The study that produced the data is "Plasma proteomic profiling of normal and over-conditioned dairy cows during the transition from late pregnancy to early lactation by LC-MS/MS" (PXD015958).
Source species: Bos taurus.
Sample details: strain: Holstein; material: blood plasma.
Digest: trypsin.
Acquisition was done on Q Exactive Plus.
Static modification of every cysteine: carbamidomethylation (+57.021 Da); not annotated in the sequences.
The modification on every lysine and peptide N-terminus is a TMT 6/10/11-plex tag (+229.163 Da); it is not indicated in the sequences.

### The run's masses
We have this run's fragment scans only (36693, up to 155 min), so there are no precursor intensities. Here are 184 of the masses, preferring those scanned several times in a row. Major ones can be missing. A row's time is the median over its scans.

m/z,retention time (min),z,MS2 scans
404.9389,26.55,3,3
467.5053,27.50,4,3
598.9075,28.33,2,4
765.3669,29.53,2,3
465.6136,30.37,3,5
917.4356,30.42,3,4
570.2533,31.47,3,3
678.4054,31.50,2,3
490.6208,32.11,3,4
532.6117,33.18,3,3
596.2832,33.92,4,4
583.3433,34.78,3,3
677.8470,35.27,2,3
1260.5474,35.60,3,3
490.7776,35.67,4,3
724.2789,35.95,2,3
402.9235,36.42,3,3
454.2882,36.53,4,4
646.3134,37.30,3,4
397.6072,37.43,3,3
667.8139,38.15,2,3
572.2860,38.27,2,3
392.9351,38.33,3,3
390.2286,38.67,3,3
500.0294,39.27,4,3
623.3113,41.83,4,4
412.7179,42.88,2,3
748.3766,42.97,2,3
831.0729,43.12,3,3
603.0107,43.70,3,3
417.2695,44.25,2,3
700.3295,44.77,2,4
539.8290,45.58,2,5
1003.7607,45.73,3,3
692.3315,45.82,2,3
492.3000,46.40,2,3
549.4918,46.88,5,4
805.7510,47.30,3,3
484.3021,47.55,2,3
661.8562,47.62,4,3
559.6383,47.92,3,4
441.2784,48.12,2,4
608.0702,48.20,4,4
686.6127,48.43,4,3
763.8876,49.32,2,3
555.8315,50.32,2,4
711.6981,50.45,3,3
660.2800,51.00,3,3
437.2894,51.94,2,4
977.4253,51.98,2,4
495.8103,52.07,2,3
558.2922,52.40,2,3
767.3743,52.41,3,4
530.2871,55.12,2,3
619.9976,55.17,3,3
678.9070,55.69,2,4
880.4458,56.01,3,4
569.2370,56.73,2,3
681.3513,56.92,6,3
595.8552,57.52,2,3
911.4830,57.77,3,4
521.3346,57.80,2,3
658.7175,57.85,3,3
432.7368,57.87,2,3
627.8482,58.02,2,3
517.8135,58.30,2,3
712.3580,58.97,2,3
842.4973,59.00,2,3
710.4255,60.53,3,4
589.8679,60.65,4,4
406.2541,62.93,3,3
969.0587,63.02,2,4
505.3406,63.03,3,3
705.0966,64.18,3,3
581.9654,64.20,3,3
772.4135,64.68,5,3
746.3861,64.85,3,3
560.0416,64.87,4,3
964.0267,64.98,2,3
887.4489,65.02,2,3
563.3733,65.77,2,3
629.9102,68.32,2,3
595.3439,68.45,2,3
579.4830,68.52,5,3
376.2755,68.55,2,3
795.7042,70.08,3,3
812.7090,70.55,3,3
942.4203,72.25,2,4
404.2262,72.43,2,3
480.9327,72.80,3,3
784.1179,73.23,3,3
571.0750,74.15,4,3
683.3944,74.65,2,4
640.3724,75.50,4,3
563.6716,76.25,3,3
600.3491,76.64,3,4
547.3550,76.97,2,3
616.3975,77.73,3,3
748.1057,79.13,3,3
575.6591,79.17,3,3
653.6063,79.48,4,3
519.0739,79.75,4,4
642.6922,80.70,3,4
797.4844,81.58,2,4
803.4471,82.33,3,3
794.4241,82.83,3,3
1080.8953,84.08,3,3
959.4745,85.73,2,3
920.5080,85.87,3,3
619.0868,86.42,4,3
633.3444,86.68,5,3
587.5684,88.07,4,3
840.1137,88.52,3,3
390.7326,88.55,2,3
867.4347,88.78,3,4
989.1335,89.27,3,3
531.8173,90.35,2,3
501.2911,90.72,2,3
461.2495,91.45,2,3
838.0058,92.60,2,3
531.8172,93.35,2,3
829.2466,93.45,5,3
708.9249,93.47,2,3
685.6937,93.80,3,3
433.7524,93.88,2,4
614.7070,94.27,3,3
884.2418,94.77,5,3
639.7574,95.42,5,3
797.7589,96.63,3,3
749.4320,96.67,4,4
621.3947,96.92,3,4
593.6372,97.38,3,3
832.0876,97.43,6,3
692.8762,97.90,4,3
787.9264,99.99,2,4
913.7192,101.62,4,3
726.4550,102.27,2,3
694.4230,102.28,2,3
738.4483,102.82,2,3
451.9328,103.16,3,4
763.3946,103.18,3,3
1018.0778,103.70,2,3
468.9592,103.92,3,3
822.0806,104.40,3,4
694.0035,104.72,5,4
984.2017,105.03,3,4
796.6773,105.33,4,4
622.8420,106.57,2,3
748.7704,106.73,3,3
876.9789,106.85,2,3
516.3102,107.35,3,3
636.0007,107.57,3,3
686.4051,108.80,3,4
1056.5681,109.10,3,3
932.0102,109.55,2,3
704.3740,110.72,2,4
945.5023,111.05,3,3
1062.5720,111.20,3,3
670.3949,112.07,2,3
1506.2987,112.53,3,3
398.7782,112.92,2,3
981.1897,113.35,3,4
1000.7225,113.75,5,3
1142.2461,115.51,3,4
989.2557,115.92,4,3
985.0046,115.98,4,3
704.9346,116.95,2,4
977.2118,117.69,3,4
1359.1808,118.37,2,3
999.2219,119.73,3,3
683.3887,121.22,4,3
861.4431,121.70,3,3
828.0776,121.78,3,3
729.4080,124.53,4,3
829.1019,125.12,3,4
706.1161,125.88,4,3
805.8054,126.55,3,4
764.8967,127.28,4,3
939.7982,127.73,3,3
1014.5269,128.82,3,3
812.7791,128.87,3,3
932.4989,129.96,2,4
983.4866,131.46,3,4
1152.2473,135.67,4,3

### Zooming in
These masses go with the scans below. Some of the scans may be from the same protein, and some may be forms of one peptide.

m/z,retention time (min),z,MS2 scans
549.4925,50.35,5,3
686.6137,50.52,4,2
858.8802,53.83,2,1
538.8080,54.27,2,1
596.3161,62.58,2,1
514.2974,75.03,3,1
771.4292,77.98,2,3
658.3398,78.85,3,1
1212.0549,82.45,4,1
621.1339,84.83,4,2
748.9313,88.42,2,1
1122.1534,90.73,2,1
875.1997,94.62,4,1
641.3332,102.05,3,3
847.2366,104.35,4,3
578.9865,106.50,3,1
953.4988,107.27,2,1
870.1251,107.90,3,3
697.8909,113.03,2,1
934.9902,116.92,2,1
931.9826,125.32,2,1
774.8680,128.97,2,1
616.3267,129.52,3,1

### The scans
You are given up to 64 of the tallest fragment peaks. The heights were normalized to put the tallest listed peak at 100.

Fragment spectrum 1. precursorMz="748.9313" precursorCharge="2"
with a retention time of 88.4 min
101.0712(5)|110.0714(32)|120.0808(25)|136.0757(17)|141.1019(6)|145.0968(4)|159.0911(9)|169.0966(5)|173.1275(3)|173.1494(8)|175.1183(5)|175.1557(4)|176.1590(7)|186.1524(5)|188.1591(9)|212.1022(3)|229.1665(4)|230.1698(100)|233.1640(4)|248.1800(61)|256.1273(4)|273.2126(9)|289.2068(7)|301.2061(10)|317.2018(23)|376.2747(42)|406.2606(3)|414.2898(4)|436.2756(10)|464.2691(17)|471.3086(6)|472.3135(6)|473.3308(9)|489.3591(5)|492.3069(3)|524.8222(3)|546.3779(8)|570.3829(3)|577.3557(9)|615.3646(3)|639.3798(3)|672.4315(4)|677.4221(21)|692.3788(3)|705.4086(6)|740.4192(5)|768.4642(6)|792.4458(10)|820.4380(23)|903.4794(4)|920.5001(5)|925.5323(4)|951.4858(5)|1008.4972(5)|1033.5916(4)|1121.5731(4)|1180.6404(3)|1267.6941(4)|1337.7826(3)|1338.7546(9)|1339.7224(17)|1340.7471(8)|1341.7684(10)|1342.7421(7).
Annotation: 376.2747 -> y1, 489.3591 -> y2, 546.3779 -> y3, 677.4221 -> y4, 792.4458 -> y5, 920.5001 -> y6, 1033.5916 -> y7, 1180.6404 -> y8, 317.2018 -> b1, 464.2691 -> b2, 577.3557 -> b3, 705.4086 -> b4, 820.4380 -> b5, 951.4858 -> b6, 1008.4972 -> b7, 1121.5731 -> b8, 903.4794 -> y6-NH3, 289.2068 -> a1, 436.2756 -> a2, 740.4192 -> prec-NH3++, 101.0712 -> immonium Q, 120.0808 -> immonium F, 230.1698 -> cleaved tag
Proposed sequence: SFLQDMGLK (99%)

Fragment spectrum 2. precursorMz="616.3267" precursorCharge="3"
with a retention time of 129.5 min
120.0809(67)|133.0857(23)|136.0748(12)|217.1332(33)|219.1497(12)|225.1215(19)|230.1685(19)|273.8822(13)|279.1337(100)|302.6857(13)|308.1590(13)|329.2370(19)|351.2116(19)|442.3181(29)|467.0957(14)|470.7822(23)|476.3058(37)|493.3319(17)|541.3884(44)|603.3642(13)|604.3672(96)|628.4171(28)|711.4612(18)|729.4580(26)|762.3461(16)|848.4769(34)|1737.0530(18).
Annotation: 279.1337 -> y2, 329.2370 -> b1, 476.3058 -> b2, 604.3672 -> b3, 848.4769 -> b5, 120.0809 -> immonium F, 136.0748 -> immonium Y, 230.1685 -> cleaved tag
Proposed sequence: VFQPFFVELTMPY (90%)

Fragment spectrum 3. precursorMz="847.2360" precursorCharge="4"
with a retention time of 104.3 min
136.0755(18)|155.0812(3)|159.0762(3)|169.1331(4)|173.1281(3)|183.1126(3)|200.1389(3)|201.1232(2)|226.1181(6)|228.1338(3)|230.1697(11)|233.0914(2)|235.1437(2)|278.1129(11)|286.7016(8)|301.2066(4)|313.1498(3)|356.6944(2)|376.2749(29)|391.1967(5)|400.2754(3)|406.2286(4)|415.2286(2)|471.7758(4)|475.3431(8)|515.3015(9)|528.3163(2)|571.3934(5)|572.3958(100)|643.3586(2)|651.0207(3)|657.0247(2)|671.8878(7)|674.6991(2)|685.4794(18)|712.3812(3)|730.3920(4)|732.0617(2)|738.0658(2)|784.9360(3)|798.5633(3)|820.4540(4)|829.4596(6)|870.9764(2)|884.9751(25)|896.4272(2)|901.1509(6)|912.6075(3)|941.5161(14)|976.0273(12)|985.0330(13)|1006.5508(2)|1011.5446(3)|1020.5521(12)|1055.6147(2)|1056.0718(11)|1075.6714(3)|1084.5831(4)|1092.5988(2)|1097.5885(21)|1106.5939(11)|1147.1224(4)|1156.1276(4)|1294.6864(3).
Annotation: 376.2749 -> y1, 475.3431 -> y2, 572.3958 -> y3, 286.7016 -> y3++, 685.4794 -> y4, 798.5633 -> y5, 912.6075 -> y6, 1075.6714 -> y7, 301.2066 -> b1, 400.2754 -> b2, 515.3015 -> b3, 643.3586 -> b4, 730.3920 -> b5, 829.4596 -> b6, 671.8878 -> b10++, 784.9360 -> b12++, 820.4540 -> b13++, 884.9751 -> b14++, 941.5161 -> b15++, 985.0330 -> b16++, 1020.5521 -> b17++, 1056.0718 -> b18++, 1106.5939 -> b19++, 1156.1276 -> b20++, 1294.6864 -> b22++, 712.3812 -> b5-H2O, 976.0273 -> b16-H2O++, 1011.5446 -> b17-H2O++, 1097.5885 -> b19-H2O++, 1147.1224 -> b20-H2O++, 159.0762 -> internal SA, 173.1281 -> internal LS-CO, 183.1126 -> internal LS-H2O, 200.1389 -> internal NL-CO, 201.1232 -> internal LS, 228.1338 -> internal NL, 278.1129 -> internal YN, 391.1967 -> internal YNL, 136.0755 -> immonium Y, 230.1697 -> cleaved tag
Proposed sequence: AVDQSVLLMRPEAELSAATVYNLLPVK (99%)

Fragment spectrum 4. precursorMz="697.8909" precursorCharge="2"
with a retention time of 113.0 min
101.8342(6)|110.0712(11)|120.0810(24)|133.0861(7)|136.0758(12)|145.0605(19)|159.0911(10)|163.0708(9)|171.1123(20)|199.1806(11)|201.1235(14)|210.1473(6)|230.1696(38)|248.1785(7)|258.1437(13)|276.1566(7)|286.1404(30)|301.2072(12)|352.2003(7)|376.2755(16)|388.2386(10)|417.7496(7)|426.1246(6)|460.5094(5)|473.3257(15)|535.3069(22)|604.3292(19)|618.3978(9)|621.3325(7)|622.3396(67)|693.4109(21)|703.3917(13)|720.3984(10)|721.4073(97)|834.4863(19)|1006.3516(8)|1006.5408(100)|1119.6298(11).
Annotation: 163.0708 -> y2, 276.1566 -> y3, 301.2072 -> b1, 388.2386 -> b2, 535.3069 -> b3, 622.3396 -> b4, 721.4073 -> b5, 834.4863 -> b6, 1006.5408 -> b8, 1119.6298 -> b9, 145.0605 -> y2-H2O, 258.1437 -> y3-H2O, 604.3292 -> b4-H2O, 703.3917 -> b5-H2O, 693.4109 -> a5, 171.1123 -> internal LG, 286.1404 -> internal LGD, 120.0810 -> immonium F, 230.1696 -> cleaved tag
Proposed sequence: ASFSVLGDILGS (99%)

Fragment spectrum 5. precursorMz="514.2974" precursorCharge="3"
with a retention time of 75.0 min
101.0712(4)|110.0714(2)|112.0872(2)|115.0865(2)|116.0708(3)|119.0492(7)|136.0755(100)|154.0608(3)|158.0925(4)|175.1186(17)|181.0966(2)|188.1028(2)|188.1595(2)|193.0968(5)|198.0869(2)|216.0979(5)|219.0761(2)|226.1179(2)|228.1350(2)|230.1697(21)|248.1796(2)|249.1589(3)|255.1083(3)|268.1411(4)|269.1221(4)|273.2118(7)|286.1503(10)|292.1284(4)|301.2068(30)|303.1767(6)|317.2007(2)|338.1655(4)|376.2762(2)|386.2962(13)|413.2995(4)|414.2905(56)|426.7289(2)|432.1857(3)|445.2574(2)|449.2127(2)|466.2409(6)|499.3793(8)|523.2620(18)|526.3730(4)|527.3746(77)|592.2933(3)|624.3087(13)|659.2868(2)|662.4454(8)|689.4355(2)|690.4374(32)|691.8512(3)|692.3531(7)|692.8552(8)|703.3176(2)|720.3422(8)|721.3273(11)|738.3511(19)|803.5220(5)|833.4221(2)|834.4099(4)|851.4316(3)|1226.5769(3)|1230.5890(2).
Annotation: 175.1186 -> y1, 303.1767 -> y2, 466.2409 -> y3, 523.2620 -> y4, 624.3087 -> y5, 738.3511 -> y6, 851.4316 -> y7, 301.2068 -> b1, 414.2905 -> b2, 527.3746 -> b3, 690.4374 -> b4, 803.5220 -> b5, 158.0925 -> y1-NH3, 286.1503 -> y2-NH3, 449.2127 -> y3-NH3, 720.3422 -> y6-H2O, 721.3273 -> y6-NH3, 833.4221 -> y7-H2O, 834.4099 -> y7-NH3, 273.2118 -> a1, 386.2962 -> a2, 499.3793 -> a3, 662.4454 -> a4, 188.1028 -> internal NT-CO, 198.0869 -> internal NT-H2O, 216.0979 -> internal NT, 228.1350 -> internal LN, 292.1284 -> internal YQ, 101.0712 -> immonium Q, 112.0872 -> immonium R-NH3, 136.0755 -> immonium Y, 230.1697 -> cleaved tag
Proposed sequence: AILYLNTGYQR (90%)

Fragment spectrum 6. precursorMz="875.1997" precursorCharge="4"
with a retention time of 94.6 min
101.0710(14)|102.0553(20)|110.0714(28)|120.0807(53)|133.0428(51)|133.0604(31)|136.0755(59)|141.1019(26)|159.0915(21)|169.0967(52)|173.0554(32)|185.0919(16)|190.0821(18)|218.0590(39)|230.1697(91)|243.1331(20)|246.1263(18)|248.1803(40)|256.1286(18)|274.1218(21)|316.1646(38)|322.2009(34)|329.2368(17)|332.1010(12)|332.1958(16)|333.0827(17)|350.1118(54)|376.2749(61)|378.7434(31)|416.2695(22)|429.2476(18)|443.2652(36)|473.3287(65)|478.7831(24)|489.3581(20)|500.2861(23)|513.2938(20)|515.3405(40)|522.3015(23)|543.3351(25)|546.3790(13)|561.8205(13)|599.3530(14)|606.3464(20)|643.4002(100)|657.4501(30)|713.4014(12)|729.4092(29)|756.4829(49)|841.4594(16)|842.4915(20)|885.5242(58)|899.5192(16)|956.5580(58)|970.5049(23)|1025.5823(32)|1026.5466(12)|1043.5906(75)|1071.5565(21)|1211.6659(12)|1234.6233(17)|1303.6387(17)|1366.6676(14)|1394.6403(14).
Annotation: 133.0604 -> y1, 190.0821 -> y2, 350.1118 -> y3, 329.2368 -> b1, 416.2695 -> b2, 515.3405 -> b3, 643.4002 -> b4, 756.4829 -> b5, 885.5242 -> b6, 956.5580 -> b7, 1043.5906 -> b8, 1211.6659 -> b10, 173.0554 -> y2-NH3, 332.1010 -> y3-H2O, 333.0827 -> y3-NH3, 1025.5823 -> b8-H2O, 256.1286 -> internal ASP, 316.1646 -> internal PAF, 332.1958 -> internal AFL, 429.2476 -> internal PAFL, 500.2861 -> internal PAFLA, 599.3530 -> internal PAFLAV, 713.4014 -> internal PEKE, 841.4594 -> internal PEKEQ, 970.5049 -> internal PEKEQE, 101.0710 -> immonium Q, 102.0553 -> immonium E, 120.0807 -> immonium F, 133.0428 -> immonium C(cam), 136.0755 -> immonium Y, 230.1697 -> cleaved tag
Proposed sequence: VSVQLEASPAFLAVPEKEQETYCICGN (90%)

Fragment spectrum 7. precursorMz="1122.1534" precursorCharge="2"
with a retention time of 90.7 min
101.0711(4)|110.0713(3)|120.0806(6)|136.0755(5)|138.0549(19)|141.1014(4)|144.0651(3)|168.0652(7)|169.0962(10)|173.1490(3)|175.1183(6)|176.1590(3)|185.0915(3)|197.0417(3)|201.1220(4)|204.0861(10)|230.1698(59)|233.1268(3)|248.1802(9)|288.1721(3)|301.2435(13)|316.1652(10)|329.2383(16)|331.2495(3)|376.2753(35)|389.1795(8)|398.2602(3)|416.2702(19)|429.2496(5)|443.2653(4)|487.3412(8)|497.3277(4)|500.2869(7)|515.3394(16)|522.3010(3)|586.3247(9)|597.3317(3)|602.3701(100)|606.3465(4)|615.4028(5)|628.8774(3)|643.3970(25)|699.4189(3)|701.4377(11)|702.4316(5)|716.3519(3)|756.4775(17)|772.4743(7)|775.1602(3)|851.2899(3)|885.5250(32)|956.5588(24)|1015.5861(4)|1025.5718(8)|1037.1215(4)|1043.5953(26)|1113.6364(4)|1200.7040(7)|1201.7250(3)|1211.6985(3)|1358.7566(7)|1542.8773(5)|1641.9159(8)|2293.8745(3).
Against scan 6, this peptide measures about 1254.48 Da lighter. Shared peaks include that scan's b1, b2, b3, b4, b5, b6, b7 and b8.
Annotation: 376.2753 -> y1, 602.3701 -> y3, 701.4377 -> y4, 772.4743 -> y5, 1200.7040 -> y9, 329.2383 -> b1, 416.2702 -> b2, 515.3394 -> b3, 643.3970 -> b4, 756.4775 -> b5, 885.5250 -> b6, 956.5588 -> b7, 1043.5953 -> b8, 1358.7566 -> b11, 1542.8773 -> b13, 398.2602 -> b2-H2O, 497.3277 -> b3-H2O, 1025.5718 -> b8-H2O, 301.2435 -> a1, 487.3412 -> a3, 615.4028 -> a4, 1113.6364 -> prec-NH3++, 141.1014 -> internal PA-CO, 169.0962 -> internal PA, 185.0915 -> internal SP, 316.1652 -> internal PAF, 429.2496 -> internal PAFL, 500.2869 -> internal PAFLA, 101.0711 -> immonium Q, 120.0806 -> immonium F, 230.1698 -> cleaved tag
Proposed sequence: VSVQLEASPAFLAVPEK (99%)

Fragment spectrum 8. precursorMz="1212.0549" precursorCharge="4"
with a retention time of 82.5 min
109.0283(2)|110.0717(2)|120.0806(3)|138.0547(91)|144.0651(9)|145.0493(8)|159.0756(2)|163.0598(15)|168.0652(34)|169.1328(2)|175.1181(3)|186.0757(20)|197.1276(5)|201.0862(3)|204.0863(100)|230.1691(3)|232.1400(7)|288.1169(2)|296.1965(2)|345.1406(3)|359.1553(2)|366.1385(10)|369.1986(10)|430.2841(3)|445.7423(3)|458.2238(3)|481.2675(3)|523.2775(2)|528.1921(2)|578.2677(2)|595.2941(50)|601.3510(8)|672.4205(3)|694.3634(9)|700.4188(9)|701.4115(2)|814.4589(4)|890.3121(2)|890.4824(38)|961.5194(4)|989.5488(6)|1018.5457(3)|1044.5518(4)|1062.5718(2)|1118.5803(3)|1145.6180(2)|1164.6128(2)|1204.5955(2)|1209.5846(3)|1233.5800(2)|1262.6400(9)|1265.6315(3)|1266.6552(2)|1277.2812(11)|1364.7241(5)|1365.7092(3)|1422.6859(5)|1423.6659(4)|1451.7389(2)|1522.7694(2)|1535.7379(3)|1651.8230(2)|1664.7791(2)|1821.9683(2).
Annotation: 175.1181 -> y1, 232.1400 -> y2, 369.1986 -> y3, 595.2941 -> y5, 694.3634 -> y6, 890.4824 -> y8, 445.7423 -> y8++, 989.5488 -> y9, 1118.5803 -> y10, 1262.6400 -> y12, 1422.6859 -> y13, 1535.7379 -> y14, 1664.7791 -> y15, 1233.5800 -> y23++, 430.2841 -> b2, 601.3510 -> b4, 700.4188 -> b5, 814.4589 -> b6, 961.5194 -> b7, 1062.5718 -> b8, 578.2677 -> y5-NH3, 1044.5518 -> b8-H2O, 672.4205 -> a5, 138.0547 -> HexNAc fragment oxonium, 144.0651 -> HexNAc fragment oxonium, 168.0652 -> HexNAc-2H2O oxonium, 186.0757 -> HexNAc-H2O oxonium, 204.0863 -> HexNAc oxonium, 366.1385 -> HexHexNAc oxonium, 528.1921 -> Hex2HexNAc oxonium, 1209.5846 -> Y0+++, 1277.2812 -> Y1+++, 159.0756 -> internal SA, 169.1328 -> internal VP-CO, 197.1276 -> internal VP, 201.0862 -> internal AE, 288.1169 -> internal SAE, 296.1965 -> internal VPV, 345.1406 -> internal ESQ, 359.1553 -> internal SAEA, 458.2238 -> internal SQEL, 110.0717 -> immonium H, 120.0806 -> immonium F, 230.1691 -> cleaved tag
Proposed sequence: SLGNVN(HexNAc2Hex5)FTVSAEAVESQELCGSEVPVVPEHGR selected as M+2 (90%)

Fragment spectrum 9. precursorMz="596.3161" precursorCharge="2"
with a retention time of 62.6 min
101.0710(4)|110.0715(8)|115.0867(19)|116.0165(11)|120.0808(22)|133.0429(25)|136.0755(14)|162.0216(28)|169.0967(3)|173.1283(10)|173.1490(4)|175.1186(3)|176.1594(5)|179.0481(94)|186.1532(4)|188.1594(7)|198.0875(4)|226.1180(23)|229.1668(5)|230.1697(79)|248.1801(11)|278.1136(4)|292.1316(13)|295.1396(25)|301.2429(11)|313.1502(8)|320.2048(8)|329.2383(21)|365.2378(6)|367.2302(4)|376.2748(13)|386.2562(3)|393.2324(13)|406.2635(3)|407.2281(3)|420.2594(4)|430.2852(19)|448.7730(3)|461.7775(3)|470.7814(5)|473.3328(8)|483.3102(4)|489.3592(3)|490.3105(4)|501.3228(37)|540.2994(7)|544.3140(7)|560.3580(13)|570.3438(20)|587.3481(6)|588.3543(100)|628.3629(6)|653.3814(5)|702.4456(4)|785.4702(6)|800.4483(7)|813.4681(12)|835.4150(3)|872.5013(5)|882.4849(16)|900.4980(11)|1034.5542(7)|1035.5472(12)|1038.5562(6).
Annotation: 179.0481 -> y1, 292.1316 -> y2, 329.2383 -> b1, 430.2852 -> b2, 501.3228 -> b3, 588.3543 -> b4, 813.4681 -> b6, 900.4980 -> b7, 483.3102 -> b3-H2O, 570.3438 -> b4-H2O, 882.4849 -> b7-H2O, 301.2429 -> a1, 473.3328 -> a3, 560.3580 -> a4, 785.4702 -> a6, 872.5013 -> a7, 226.1180 -> internal PQ, 295.1396 -> internal SPQ-H2O, 313.1502 -> internal SPQ, 101.0710 -> immonium Q, 133.0429 -> immonium C(cam), 230.1697 -> cleaved tag
Proposed sequence: VTASPQSLC (99%)

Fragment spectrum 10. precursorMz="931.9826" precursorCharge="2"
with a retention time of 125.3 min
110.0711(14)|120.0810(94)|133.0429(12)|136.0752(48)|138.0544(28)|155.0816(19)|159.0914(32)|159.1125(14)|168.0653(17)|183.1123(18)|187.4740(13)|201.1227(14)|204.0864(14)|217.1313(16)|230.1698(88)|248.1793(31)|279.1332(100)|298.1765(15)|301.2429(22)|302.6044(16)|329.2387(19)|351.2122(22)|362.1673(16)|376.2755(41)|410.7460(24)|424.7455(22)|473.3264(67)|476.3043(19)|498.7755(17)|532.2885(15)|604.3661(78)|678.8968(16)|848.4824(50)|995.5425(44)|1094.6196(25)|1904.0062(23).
Compared with scan 2, this peptide measures about 15.99 Da heavier. The peaks in common include that scan's b1, b2, b3, b5 and y2.
Annotation: 279.1332 -> y2, 329.2387 -> b1, 476.3043 -> b2, 604.3661 -> b3, 848.4824 -> b5, 995.5425 -> b6, 1094.6196 -> b7, 362.1673 -> y3-CH4SO, 301.2429 -> a1, 120.0810 -> immonium F, 136.0752 -> immonium Y, 230.1698 -> cleaved tag
Proposed sequence: VFQPFFVELTM(ox)PY (99%)

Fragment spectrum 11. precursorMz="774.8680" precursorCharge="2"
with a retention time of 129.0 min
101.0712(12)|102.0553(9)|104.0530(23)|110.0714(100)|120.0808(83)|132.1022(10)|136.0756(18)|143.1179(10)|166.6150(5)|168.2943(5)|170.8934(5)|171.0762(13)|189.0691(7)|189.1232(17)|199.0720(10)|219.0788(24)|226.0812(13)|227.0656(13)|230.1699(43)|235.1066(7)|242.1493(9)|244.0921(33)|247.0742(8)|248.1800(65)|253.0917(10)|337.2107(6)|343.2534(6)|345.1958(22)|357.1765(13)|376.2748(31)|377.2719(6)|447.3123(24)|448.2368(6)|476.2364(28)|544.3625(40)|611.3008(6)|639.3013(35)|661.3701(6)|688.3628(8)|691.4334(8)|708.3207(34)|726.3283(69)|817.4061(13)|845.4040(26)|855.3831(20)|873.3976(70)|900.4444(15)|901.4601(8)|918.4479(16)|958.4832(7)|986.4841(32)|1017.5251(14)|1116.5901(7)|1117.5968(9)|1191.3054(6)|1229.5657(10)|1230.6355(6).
Annotation: 132.1022 -> y1, 189.1232 -> y2, 345.1958 -> b1, 476.2364 -> b2, 639.3013 -> b3, 726.3283 -> b4, 873.3976 -> b5, 986.4841 -> b6, 1229.5657 -> b8, 708.3207 -> b4-H2O, 855.3831 -> b5-H2O, 448.2368 -> a2, 611.3008 -> a3, 845.4040 -> a5, 958.4832 -> a6, 189.0691 -> internal MG, 219.0788 -> internal DM-CO, 235.1066 -> internal SF, 242.1493 -> internal LQ, 244.0921 -> internal QD, 247.0742 -> internal DM, 357.1765 -> internal LQD, 101.0712 -> immonium Q, 104.0530 -> immonium M, 120.0808 -> immonium F, 136.0756 -> immonium Y, 230.1699 -> cleaved tag
Proposed sequence: DMYSFLQDMGL (99%)

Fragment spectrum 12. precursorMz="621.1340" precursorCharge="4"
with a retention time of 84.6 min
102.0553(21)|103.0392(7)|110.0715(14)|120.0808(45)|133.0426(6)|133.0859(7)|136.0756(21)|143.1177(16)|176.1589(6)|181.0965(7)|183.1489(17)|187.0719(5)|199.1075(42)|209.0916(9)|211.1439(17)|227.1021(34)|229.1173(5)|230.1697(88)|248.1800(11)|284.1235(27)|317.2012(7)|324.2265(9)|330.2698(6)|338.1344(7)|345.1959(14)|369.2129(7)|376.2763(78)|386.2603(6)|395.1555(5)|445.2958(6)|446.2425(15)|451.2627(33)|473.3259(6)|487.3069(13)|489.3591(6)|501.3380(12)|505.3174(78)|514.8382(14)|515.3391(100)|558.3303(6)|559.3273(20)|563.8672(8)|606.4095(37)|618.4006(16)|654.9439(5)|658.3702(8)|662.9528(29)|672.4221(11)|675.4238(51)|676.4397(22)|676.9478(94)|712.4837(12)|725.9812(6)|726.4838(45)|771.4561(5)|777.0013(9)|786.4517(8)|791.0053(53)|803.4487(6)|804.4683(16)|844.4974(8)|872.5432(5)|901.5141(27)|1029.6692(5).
Annotation: 376.2763 -> y1, 505.3174 -> y2, 618.4006 -> y3, 675.4238 -> y4, 804.4683 -> y5, 901.5141 -> y6, 451.2627 -> y6++, 345.1959 -> b1, 446.2425 -> b2, 559.3273 -> b3, 1029.6692 -> b5, 515.3391 -> b5++, 563.8672 -> b6++, 676.9478 -> b8++, 726.4838 -> b9++, 791.0053 -> b10++, 487.3069 -> y2-H2O, 786.4517 -> y5-H2O, 317.2012 -> a1, 183.1489 -> internal PL-CO, 187.0719 -> internal EG, 199.1075 -> internal EP-CO, 209.0916 -> internal EP-H2O, 211.1439 -> internal PL, 227.1021 -> internal EP, 229.1173 -> internal VE, 284.1235 -> internal PEG, 324.2265 -> internal PLL, 102.0553 -> immonium E, 230.1697 -> cleaved tag
Proposed sequence: DTIIKPLLVEPEGLEK (99%)

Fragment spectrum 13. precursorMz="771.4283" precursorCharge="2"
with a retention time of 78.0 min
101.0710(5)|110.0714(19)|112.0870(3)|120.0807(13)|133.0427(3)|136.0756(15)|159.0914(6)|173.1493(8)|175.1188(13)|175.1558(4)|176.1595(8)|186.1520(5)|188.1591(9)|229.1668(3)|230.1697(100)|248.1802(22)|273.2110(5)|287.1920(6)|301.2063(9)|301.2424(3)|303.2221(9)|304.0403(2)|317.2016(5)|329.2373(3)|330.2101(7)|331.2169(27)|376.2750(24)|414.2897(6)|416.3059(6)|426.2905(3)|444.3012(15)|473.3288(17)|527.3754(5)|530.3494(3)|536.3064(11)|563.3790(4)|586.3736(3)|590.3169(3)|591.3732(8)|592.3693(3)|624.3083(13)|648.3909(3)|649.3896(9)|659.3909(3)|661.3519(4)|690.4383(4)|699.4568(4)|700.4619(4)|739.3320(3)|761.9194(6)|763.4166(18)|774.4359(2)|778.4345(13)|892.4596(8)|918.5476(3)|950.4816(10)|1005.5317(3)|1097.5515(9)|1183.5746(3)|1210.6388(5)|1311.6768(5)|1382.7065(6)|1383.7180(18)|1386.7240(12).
Relative to scan 5, this peptide measures about 0.97 Da heavier. Recurring here: that scan's b1, b2, b3, b4, y1 and y5. Shifted by that mass: that scan's y6 to 739.3320.
Annotation: 175.1188 -> y1, 624.3083 -> y5, 739.3320 -> y6, 301.2063 -> b1, 414.2897 -> b2, 527.3754 -> b3, 690.4383 -> b4, 918.5476 -> b6, 273.2110 -> a1, 101.0710 -> immonium Q, 112.0870 -> immonium R-NH3, 136.0756 -> immonium Y, 230.1697 -> cleaved tag
Proposed sequence: AILYLN(deam)TGYQR (85%)

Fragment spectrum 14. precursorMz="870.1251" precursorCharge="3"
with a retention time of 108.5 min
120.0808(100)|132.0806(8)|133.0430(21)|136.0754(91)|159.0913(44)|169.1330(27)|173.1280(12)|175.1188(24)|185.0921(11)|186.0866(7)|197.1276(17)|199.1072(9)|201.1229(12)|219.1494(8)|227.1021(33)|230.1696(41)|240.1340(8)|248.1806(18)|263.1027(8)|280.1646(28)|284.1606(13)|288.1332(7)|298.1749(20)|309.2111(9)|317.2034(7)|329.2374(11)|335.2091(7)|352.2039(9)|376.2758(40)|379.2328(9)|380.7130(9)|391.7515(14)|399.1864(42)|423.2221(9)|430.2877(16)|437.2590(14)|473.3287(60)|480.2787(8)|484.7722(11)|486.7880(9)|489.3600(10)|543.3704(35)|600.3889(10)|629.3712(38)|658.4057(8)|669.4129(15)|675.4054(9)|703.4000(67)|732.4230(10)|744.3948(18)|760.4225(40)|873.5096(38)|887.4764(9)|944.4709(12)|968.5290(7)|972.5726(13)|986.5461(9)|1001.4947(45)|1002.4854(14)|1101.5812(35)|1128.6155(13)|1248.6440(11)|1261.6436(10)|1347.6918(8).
Annotation: 175.1188 -> y1, 629.3712 -> y6, 744.3948 -> y7, 944.4709 -> y9, 1001.4947 -> y10, 1261.6436 -> y12, 317.2034 -> b1, 430.2877 -> b2, 543.3704 -> b3, 703.4000 -> b4, 887.4764 -> b6, 986.5461 -> b7, 1101.5812 -> b8, 1248.6440 -> b9, 1347.6918 -> b10, 968.5290 -> b7-H2O, 675.4054 -> a4, 284.1606 -> internal PSV, 399.1864 -> internal PSVD, 120.0808 -> immonium F, 133.0430 -> immonium C(cam), 230.1696 -> cleaved tag
Proposed sequence: SLLCPSVDFVFLGAEDGGQVLR (99%)

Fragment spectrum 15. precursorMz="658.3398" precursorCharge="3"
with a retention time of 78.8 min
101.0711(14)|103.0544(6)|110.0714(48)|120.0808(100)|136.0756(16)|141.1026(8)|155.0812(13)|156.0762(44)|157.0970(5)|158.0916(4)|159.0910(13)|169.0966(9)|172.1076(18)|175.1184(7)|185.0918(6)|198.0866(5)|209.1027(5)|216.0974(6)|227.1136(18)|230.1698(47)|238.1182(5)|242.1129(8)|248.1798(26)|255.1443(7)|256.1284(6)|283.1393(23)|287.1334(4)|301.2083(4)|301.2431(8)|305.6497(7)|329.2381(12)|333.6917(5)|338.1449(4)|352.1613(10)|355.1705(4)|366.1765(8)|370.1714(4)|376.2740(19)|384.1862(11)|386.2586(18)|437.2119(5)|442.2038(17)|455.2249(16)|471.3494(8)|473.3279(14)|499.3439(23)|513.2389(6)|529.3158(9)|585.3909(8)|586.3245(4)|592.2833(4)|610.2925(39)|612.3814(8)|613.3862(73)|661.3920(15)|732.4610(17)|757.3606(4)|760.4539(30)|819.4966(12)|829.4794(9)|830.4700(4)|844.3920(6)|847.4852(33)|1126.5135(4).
Annotation: 156.0762 -> y1, 227.1136 -> y2, 355.1705 -> y3, 442.2038 -> y4, 513.2389 -> y5, 610.2925 -> y6, 305.6497 -> y6++, 757.3606 -> y7, 844.3920 -> y8, 329.2381 -> b1, 386.2586 -> b2, 499.3439 -> b3, 613.3862 -> b4, 760.4539 -> b5, 847.4852 -> b6, 209.1027 -> y2-H2O, 338.1449 -> y3-NH3, 592.2833 -> y6-H2O, 829.4794 -> b6-H2O, 301.2431 -> a1, 471.3494 -> a3, 585.3909 -> a4, 732.4610 -> a5, 141.1026 -> internal PA-CO, 155.0812 -> internal PG, 157.0970 -> internal SP-CO, 169.0966 -> internal PA, 185.0918 -> internal SP, 198.0866 -> internal QS-H2O, 216.0974 -> internal QS, 238.1182 -> internal PAS-H2O, 242.1129 -> internal SPG, 256.1284 -> internal PAS, 283.1393 -> internal PGQ, 287.1334 -> internal ASQ, 370.1714 -> internal SPGQ, 384.1862 -> internal PASQ, 455.2249 -> internal PASQA, 101.0711 -> immonium Q, 110.0714 -> immonium H, 120.0808 -> immonium F, 230.1698 -> cleaved tag
Proposed sequence: VGLNFSPGQSFPASQAH (99%)

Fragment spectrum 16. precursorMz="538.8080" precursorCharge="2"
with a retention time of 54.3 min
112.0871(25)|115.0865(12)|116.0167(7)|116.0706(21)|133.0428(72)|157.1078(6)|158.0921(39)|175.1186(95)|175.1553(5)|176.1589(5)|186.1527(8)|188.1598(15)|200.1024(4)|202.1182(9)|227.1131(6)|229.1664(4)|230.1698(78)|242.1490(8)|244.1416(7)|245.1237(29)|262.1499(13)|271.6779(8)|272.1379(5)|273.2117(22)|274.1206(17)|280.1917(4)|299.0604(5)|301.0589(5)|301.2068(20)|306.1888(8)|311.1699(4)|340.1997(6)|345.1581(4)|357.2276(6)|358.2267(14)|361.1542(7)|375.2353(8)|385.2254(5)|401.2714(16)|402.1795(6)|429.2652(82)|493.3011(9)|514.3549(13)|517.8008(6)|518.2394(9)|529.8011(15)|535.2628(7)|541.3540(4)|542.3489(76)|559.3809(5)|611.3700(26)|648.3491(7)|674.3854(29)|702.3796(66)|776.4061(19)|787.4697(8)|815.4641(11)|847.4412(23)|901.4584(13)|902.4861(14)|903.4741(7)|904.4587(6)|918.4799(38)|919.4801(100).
Annotation: 175.1186 -> y1, 262.1499 -> y2, 375.2353 -> y3, 535.2628 -> y4, 648.3491 -> y5, 776.4061 -> y7, 301.2068 -> b1, 358.2267 -> b2, 429.2652 -> b3, 542.3489 -> b4, 702.3796 -> b5, 815.4641 -> b6, 157.1078 -> y1-H2O, 158.0921 -> y1-NH3, 244.1416 -> y2-H2O, 245.1237 -> y2-NH3, 357.2276 -> y3-H2O, 518.2394 -> y4-NH3, 273.2117 -> a1, 401.2714 -> a3, 514.3549 -> a4, 674.3854 -> a5, 787.4697 -> a6, 529.8011 -> prec-H2O++, 242.1490 -> internal GAL, 274.1206 -> internal LC, 345.1581 -> internal ALC, 361.1542 -> internal CLS, 402.1795 -> internal GALC, 112.0871 -> immonium R-NH3, 133.0428 -> immonium C(cam), 230.1698 -> cleaved tag
Proposed sequence: AGALCLSR (99%)

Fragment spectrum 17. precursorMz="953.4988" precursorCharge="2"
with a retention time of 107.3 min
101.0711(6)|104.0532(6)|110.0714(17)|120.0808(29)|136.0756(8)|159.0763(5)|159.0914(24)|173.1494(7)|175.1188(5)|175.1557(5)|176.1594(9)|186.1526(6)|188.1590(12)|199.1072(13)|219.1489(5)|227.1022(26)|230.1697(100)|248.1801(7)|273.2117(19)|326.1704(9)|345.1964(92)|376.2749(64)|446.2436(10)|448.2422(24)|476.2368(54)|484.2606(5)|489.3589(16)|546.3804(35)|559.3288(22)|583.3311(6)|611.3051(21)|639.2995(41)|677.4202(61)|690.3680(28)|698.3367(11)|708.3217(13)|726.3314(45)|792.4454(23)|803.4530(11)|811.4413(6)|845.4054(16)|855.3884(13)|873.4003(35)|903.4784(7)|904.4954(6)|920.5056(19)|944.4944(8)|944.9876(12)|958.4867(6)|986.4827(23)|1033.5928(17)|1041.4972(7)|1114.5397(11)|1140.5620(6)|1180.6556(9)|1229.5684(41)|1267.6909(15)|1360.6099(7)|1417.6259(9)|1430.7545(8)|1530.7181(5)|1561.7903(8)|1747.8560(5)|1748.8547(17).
Compared with scan 11, this peptide measures about 357.26 Da heavier. Shared peaks include that scan's b1, b2, b3, b4, b5, b6 and b8. Shifted by that mass: that scan's y1 to 489.3589 (y2 here), y2 to 546.3804 (y3 here).
Annotation: 376.2749 -> y1, 489.3589 -> y2, 546.3804 -> y3, 677.4202 -> y4, 792.4454 -> y5, 920.5056 -> y6, 1033.5928 -> y7, 1180.6556 -> y8, 1267.6909 -> y9, 1430.7545 -> y10, 1561.7903 -> y11, 345.1964 -> b1, 476.2368 -> b2, 639.2995 -> b3, 726.3314 -> b4, 873.4003 -> b5, 986.4827 -> b6, 1114.5397 -> b7, 1229.5684 -> b8, 1360.6099 -> b9, 1417.6259 -> b10, 1530.7181 -> b11, 903.4784 -> y6-NH3, 708.3217 -> b4-H2O, 855.3884 -> b5-H2O, 448.2422 -> a2, 611.3051 -> a3, 698.3367 -> a4, 845.4054 -> a5, 958.4867 -> a6, 944.4944 -> prec-H2O++, 944.9876 -> prec-NH3++, 101.0711 -> immonium Q, 104.0532 -> immonium M, 120.0808 -> immonium F, 136.0756 -> immonium Y, 230.1697 -> cleaved tag
Proposed sequence: DMYSFLQDMGLK (99%)
Likely co-fragmented peptide: DTLM(ox)ITGTPEVTCVVVNVGHDNPEVQFSWFVDDVEVHTAR (5+, m/z 952.47): 175.1188 -> y1, 446.2436 -> b2, 484.2606 -> y4, 559.3288 -> b3, 583.3311 -> y5, 811.4413 -> y7, 1041.4972 -> y9, 1140.5620 -> y10

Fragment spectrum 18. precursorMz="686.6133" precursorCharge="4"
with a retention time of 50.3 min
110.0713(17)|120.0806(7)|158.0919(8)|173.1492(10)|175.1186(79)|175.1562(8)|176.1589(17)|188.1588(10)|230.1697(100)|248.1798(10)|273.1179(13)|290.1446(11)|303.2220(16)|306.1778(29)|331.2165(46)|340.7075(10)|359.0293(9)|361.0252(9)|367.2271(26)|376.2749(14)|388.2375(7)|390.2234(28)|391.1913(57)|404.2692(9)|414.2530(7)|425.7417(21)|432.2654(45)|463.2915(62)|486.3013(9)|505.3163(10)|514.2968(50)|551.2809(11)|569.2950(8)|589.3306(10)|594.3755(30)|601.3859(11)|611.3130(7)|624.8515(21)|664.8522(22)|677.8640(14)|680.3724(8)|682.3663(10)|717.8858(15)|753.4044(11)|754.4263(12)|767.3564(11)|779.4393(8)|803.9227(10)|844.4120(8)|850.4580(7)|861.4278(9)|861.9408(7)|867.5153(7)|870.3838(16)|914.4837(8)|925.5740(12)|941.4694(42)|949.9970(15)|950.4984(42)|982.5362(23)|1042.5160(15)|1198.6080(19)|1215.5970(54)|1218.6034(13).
Annotation: 376.2749 -> y1, 601.3859 -> y4, 925.5740 -> y7, 463.2915 -> y7++, 589.3306 -> y9++, 624.8515 -> y10++, 682.3663 -> y11++, 717.8858 -> y12++, 753.4044 -> y13++, 803.9227 -> y14++, 367.2271 -> b1, 514.2968 -> b2, 306.1778 -> b3++, 779.4393 -> b5, 390.2234 -> b5++, 425.7417 -> b6++, 569.2950 -> b9++, 486.3013 -> a2, 110.0713 -> immonium H, 120.0806 -> immonium F, 230.1697 -> cleaved tag
Proposed sequence: HFPPAAATDTAADAHDPARPGAK (99%)

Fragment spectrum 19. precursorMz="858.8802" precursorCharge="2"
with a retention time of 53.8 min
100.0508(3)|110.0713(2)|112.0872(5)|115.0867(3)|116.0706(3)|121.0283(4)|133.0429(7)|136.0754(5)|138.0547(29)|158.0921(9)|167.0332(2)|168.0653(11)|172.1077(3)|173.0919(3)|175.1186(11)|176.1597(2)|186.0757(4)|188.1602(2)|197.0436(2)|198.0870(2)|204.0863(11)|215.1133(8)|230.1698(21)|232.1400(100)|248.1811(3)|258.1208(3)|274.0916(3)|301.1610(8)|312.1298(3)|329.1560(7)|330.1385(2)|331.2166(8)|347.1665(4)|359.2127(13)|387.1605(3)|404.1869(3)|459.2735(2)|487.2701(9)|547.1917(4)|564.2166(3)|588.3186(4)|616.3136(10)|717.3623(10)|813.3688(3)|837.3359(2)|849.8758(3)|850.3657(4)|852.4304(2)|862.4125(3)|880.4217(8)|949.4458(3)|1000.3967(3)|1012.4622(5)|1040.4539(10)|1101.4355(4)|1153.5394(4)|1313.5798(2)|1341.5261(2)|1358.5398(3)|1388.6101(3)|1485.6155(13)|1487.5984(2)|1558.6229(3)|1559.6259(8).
Annotation: 175.1186 -> y1, 232.1400 -> y2, 347.1665 -> y3, 404.1869 -> y4, 564.2166 -> y5, 837.3359 -> y7, 1000.3967 -> y8, 1101.4355 -> y9, 1358.5398 -> y11, 359.2127 -> b1, 487.2701 -> b2, 616.3136 -> b3, 717.3623 -> b4, 880.4217 -> b5, 1040.4539 -> b6, 1153.5394 -> b7, 1313.5798 -> b8, 1485.6155 -> b10, 158.0921 -> y1-NH3, 215.1133 -> y2-NH3, 329.1560 -> y3-H2O, 330.1385 -> y3-NH3, 387.1605 -> y4-NH3, 547.1917 -> y5-NH3, 1341.5261 -> y11-NH3, 862.4125 -> b5-H2O, 331.2166 -> a1, 459.2735 -> a2, 588.3186 -> a3, 852.4304 -> a5, 1012.4622 -> a6, 849.8758 -> prec-H2O++, 850.3657 -> prec-NH3++, 112.0872 -> immonium R-NH3, 133.0429 -> immonium C(cam), 136.0754 -> immonium Y, 230.1698 -> cleaved tag
Proposed sequence: EQETYCICGN(deam)GR (99%)

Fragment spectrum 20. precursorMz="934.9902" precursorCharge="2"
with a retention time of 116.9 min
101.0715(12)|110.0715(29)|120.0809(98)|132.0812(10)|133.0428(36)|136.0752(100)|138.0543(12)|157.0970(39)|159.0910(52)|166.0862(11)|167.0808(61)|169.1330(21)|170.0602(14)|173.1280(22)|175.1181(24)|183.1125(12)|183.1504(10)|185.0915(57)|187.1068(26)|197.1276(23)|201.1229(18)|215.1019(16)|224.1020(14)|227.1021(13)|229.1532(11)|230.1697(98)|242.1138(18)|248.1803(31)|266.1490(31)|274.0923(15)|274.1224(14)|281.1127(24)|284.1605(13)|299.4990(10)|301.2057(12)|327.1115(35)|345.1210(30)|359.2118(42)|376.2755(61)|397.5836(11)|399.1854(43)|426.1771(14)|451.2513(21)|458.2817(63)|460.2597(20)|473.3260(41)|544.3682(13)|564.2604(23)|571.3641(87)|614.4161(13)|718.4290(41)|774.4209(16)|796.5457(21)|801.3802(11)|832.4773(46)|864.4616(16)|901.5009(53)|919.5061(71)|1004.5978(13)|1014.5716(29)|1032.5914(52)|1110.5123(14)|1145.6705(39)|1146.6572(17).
Annotation: 166.0862 -> y1, 281.1127 -> y2, 564.2604 -> y5, 359.2118 -> b1, 458.2817 -> b2, 571.3641 -> b3, 718.4290 -> b4, 832.4773 -> b5, 919.5061 -> b6, 1032.5914 -> b7, 1145.6705 -> b8, 901.5009 -> b6-H2O, 1014.5716 -> b7-H2O, 1004.5978 -> a7, 266.1490 -> internal PSV-H2O, 284.1605 -> internal PSV, 327.1115 -> internal CPS-H2O, 345.1210 -> internal CPS, 399.1854 -> internal PSVD, 120.0809 -> immonium F, 133.0428 -> immonium C(cam), 230.1697 -> cleaved tag
Proposed sequence: EVIFNSLLCPSVDF (99%)

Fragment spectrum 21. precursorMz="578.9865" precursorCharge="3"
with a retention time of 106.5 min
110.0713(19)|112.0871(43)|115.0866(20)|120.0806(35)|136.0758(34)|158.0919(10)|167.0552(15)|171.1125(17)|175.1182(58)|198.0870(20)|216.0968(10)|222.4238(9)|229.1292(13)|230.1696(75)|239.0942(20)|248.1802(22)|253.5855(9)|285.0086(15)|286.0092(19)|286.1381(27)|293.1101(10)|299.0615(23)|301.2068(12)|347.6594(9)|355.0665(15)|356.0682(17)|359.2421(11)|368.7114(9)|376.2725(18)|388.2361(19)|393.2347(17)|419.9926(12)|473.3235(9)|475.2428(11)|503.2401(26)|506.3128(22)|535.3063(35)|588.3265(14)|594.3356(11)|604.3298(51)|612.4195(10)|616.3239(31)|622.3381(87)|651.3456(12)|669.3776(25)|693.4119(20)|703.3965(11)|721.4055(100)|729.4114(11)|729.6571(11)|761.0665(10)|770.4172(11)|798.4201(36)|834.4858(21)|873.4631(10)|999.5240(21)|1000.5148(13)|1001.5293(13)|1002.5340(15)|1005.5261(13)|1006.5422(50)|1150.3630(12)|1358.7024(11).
Compared with scan 4, the neutral mass is about 340.17 Da heavier. Recurring here: that scan's b1, b2, b3, b4, b5, b6 and b8. Moved by the same mass: scan 4's y2 to 503.2401 (y5 here), y3 to 616.3239 (y6 here).
Annotation: 175.1182 -> y1, 503.2401 -> y5, 616.3239 -> y6, 729.4114 -> y7, 301.2068 -> b1, 388.2361 -> b2, 535.3063 -> b3, 622.3381 -> b4, 721.4055 -> b5, 834.4858 -> b6, 1006.5422 -> b8, 158.0919 -> y1-NH3, 604.3298 -> b4-H2O, 703.3965 -> b5-H2O, 693.4119 -> a5, 198.0870 -> internal GS(-h2o)A, 286.1381 -> internal LGD, 112.0871 -> immonium R-NH3, 120.0806 -> immonium F, 230.1696 -> cleaved tag
Proposed sequence: ASFSVLGDILGS(-h2o)AMR (85%)

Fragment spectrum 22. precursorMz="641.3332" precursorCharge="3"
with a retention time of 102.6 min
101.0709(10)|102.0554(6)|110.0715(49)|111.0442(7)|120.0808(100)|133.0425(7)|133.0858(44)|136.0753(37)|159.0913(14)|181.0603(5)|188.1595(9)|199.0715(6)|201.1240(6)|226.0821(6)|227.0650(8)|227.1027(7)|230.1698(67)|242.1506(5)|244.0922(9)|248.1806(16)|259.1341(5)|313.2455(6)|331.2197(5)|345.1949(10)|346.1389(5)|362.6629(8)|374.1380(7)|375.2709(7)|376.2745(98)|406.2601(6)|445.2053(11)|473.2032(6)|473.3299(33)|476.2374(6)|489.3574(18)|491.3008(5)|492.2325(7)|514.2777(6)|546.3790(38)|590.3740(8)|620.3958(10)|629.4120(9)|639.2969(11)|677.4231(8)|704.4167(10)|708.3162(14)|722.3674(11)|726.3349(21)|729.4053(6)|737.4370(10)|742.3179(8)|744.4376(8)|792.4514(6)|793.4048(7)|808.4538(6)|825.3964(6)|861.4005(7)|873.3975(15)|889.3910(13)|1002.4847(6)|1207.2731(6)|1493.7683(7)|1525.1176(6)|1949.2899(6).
Compared with scan 17, the neutral mass is about 15.99 Da heavier. Recurring here: scan 17's b1, b2, b3, b4, b5, y1, y2 and y3.
Annotation: 376.2745 -> y1, 489.3574 -> y2, 546.3790 -> y3, 345.1949 -> b1, 476.2374 -> b2, 639.2969 -> b3, 726.3349 -> b4, 873.3975 -> b5, 629.4120 -> y4-CH4SO, 744.4376 -> y5-CH4SO, 708.3162 -> b4-H2O, 242.1506 -> internal LQ, 244.0922 -> internal QD, 101.0709 -> immonium Q, 120.0808 -> immonium F, 136.0753 -> immonium Y, 230.1698 -> cleaved tag
Proposed sequence: DMYSFLQDM(ox)GLK (85%) or DM(ox)YSFLQDMGLK (15%)

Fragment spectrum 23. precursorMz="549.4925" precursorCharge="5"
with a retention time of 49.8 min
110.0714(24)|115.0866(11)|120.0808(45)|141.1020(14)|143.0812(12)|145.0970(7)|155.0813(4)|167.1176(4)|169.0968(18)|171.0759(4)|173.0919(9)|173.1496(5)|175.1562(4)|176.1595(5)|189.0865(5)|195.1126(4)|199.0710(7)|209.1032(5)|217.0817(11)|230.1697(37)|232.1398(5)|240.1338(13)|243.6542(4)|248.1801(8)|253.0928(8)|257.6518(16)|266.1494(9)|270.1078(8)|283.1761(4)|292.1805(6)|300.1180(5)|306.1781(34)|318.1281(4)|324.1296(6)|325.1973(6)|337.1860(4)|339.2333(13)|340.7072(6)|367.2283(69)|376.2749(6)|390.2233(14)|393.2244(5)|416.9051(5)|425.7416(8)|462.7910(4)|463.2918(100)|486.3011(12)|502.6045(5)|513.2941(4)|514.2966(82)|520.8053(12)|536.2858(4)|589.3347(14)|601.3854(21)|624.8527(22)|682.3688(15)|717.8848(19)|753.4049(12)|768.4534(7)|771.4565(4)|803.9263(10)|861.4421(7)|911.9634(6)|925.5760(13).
Same neutral mass as scan 18, at another charge and at about the same time. Recurring here: that scan's y7, y7++, y9++, y10++, y11++, y12++, y13++ and y14++.
Annotation: 376.2749 -> y1, 601.3854 -> y4, 925.5760 -> y7, 463.2918 -> y7++, 520.8053 -> y8++, 589.3347 -> y9++, 393.2244 -> y9+++, 624.8527 -> y10++, 416.9051 -> y10+++, 682.3688 -> y11++, 717.8848 -> y12++, 753.4049 -> y13++, 502.6045 -> y13+++, 803.9263 -> y14++, 536.2858 -> y14+++, 861.4421 -> y15++, 911.9634 -> y16++, 367.2283 -> b1, 514.2966 -> b2, 257.6518 -> b2++, 306.1781 -> b3++, 390.2233 -> b5++, 425.7416 -> b6++, 339.2333 -> a1, 486.3011 -> a2, 115.0866 -> internal AA-CO, 141.1020 -> internal PA-CO, 143.0812 -> internal AA, 145.0970 -> internal AT-CO, 155.0813 -> internal PG, 167.1176 -> internal PP-CO, 169.0968 -> internal PA, 173.0919 -> internal AT, 189.0865 -> internal TD-CO, 195.1126 -> internal PP, 199.0710 -> internal TD-H2O, 209.1032 -> internal AH, 217.0817 -> internal TD, 240.1338 -> internal PAA, 253.0928 -> internal HD, 266.1494 -> internal PPA, 300.1180 -> internal TDT-H2O, 318.1281 -> internal TDT, 324.1296 -> internal DAH, 325.1973 -> internal PAR, 337.1860 -> internal PPAA, 110.0714 -> immonium H, 120.0808 -> immonium F, 230.1697 -> cleaved tag
Proposed sequence: HFPPAAATDTAADAHDPARPGAK (99%)

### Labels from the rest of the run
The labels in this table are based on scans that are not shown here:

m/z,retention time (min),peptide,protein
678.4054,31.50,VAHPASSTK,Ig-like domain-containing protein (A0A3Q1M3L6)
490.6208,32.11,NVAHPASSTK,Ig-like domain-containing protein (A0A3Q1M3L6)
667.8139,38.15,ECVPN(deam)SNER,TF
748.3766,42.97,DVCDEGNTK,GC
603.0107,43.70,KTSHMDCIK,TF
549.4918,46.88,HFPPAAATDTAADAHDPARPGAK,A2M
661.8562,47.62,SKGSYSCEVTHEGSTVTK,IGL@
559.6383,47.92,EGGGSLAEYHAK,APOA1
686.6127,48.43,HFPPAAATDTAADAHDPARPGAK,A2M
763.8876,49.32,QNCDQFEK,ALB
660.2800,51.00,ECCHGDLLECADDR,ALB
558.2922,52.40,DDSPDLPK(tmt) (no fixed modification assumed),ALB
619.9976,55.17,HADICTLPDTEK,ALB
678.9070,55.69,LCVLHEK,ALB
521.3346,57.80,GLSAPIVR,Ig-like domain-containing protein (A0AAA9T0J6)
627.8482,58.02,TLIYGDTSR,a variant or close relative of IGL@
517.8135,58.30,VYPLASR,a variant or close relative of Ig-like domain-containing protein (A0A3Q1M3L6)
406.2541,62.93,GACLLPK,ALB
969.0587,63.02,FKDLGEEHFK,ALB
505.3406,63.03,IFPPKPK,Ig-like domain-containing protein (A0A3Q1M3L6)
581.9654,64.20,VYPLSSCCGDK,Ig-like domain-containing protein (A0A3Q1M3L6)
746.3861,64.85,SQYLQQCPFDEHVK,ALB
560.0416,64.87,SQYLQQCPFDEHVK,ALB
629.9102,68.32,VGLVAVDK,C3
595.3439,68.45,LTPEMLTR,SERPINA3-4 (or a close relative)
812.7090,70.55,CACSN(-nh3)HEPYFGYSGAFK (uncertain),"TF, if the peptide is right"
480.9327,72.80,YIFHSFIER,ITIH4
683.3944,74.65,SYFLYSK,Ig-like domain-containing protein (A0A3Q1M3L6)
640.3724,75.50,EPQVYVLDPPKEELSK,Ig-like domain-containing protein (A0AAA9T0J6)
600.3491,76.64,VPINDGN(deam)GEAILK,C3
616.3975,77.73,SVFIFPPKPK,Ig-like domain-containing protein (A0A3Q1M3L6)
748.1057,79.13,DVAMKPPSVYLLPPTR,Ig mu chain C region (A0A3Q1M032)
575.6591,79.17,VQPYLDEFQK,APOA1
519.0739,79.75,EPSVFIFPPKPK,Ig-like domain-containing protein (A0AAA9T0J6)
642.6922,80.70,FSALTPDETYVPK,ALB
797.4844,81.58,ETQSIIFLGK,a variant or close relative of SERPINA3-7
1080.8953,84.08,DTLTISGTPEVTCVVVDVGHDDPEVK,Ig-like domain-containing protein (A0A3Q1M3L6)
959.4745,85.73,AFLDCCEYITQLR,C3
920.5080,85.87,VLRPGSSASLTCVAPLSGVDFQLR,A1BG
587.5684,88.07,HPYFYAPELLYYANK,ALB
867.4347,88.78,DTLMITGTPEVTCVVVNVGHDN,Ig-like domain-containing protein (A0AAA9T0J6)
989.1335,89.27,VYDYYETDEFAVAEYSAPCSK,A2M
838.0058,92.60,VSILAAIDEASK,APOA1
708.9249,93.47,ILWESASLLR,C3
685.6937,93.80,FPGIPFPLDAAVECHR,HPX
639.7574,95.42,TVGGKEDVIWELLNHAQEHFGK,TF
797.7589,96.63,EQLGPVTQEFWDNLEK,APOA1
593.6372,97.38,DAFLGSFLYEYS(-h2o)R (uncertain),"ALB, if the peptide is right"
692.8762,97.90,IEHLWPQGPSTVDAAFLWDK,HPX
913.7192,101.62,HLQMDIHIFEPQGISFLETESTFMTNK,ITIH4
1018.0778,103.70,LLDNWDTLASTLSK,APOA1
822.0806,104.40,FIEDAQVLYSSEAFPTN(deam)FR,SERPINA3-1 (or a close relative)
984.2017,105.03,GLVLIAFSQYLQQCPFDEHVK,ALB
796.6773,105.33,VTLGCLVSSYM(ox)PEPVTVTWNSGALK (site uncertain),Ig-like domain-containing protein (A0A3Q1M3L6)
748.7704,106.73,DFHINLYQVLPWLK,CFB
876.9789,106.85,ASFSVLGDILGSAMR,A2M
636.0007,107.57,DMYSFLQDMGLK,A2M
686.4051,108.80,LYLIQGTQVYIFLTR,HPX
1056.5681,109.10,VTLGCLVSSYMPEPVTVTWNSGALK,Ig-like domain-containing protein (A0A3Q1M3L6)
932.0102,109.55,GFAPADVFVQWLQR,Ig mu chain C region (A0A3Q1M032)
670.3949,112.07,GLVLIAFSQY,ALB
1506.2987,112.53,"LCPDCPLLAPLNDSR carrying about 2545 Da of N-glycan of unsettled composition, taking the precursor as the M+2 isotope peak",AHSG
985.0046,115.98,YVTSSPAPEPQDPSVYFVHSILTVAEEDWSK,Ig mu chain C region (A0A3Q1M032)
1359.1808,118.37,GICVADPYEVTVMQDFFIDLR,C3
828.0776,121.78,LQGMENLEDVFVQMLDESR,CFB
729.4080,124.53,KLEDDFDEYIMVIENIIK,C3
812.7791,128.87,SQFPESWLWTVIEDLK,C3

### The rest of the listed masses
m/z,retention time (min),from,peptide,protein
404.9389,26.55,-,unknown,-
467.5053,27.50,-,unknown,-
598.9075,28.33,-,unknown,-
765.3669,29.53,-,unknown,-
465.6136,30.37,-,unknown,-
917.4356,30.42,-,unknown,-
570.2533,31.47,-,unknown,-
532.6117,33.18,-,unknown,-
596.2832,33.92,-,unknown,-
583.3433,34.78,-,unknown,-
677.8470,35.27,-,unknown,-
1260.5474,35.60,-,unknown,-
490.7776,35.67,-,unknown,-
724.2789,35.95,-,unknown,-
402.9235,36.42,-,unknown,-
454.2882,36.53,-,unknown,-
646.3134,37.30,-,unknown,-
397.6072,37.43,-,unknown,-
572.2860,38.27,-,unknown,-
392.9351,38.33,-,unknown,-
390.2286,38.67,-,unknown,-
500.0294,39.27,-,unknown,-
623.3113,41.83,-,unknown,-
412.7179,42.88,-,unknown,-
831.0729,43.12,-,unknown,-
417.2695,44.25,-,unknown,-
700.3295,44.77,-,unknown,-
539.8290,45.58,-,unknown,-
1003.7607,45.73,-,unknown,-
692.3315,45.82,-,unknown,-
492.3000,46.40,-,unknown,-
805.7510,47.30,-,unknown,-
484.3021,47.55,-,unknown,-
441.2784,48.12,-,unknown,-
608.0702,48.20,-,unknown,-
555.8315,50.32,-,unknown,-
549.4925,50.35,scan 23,HFPPAAATDTAADAHDPARPGAK,A2M
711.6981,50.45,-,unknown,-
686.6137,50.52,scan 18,HFPPAAATDTAADAHDPARPGAK,A2M
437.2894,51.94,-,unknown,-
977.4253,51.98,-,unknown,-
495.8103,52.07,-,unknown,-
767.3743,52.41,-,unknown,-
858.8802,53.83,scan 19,EQETYCICGN(deam)GR,A2M
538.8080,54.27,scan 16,AGALCLSR,A2M
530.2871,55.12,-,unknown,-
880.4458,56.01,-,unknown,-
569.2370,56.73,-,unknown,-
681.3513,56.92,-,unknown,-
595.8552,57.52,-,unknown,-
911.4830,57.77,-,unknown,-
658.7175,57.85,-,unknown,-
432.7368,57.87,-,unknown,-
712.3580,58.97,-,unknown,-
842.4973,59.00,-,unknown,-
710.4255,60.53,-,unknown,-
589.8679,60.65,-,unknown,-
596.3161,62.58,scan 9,VTASPQSLC,A2M
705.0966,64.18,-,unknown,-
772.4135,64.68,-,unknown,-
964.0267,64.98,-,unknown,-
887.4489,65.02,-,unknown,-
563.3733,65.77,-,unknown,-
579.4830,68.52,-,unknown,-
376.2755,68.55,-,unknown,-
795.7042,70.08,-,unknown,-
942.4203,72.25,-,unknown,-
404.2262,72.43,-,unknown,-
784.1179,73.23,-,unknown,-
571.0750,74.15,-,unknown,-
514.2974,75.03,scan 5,AILYLNTGYQR,A2M
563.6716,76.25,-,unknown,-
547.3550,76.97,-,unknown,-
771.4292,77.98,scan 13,AILYLN(deam)TGYQR,A2M
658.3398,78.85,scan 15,VGLNFSPGQSFPASQAH,A2M
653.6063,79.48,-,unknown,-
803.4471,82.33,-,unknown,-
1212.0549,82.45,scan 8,SLGNVN(HexNAc2Hex5)FTVSAEAVESQELCGSEVPVVPEHGR selected as M+2,A2M
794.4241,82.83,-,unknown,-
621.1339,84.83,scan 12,DTIIKPLLVEPEGLEK,A2M
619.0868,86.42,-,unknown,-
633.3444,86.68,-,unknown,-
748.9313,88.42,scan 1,SFLQDMGLK,A2M
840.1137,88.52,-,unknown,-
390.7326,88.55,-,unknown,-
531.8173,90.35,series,"probably an ethoxylated polymer, in a series with steps of C2H4O",-
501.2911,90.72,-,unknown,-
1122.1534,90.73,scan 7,VSVQLEASPAFLAVPEK,A2M
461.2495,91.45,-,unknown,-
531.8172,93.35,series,"probably an ethoxylated polymer, in a series with steps of C2H4O",-
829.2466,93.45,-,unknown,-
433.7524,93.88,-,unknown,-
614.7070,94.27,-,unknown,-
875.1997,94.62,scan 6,VSVQLEASPAFLAVPEKEQETYCICGN,A2M
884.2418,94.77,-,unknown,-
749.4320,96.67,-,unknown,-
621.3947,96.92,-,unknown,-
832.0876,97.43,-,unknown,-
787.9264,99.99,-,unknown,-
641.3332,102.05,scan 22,DMYSFLQDM(ox)GLK (site uncertain),A2M
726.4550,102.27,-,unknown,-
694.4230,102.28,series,"probably an ethoxylated polymer, in a series with steps of C2H4O",-
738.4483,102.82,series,"probably an ethoxylated polymer, in a series with steps of C2H4O",-
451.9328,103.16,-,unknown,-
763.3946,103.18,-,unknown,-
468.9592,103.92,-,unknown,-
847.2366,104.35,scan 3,AVDQSVLLMRPEAELSAATVYNLLPVK,A2M
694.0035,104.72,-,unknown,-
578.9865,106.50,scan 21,ASFSVLGDILGS(-h2o)AMR,A2M
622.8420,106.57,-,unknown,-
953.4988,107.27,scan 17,DMYSFLQDMGLK,A2M
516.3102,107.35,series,"probably an ethoxylated polymer, in a series with steps of C2H4O",-
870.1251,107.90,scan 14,SLLCPSVDFVFLGAEDGGQVLR,A2M
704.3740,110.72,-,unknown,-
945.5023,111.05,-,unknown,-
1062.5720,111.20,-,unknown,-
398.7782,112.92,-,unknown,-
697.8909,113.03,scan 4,ASFSVLGDILGS,A2M
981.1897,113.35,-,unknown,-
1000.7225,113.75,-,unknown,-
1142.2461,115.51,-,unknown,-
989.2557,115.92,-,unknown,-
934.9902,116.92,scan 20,EVIFNSLLCPSVDF,A2M
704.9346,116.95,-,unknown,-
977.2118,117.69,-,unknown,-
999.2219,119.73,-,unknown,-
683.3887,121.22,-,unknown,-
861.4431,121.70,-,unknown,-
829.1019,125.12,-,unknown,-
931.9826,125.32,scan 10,VFQPFFVELTM(ox)PY,A2M
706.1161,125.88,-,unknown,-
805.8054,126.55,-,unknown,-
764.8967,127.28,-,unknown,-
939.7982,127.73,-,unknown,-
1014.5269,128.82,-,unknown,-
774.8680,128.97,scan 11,DMYSFLQDMGL,A2M
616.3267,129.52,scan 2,VFQPFFVELTMPY,A2M
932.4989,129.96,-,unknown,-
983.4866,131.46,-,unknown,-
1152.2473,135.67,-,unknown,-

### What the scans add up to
- Scans 1, 2, 3, 4, 5, 6, 7, 8, 9, 10, 11, 12, 13, 14, 15, 16, 17, 18, 19, 20, 21, 22 and 23: 19 peptides of Alpha-2-macroglobulin (A2M, Q7SIH1). These scans cover residues 568-584, 587-595, 599-625, 667-678, 769-776, 790-802, 826-854, 865-896, 898-963, 983-997 and 1041-1051 of its 1510 residues.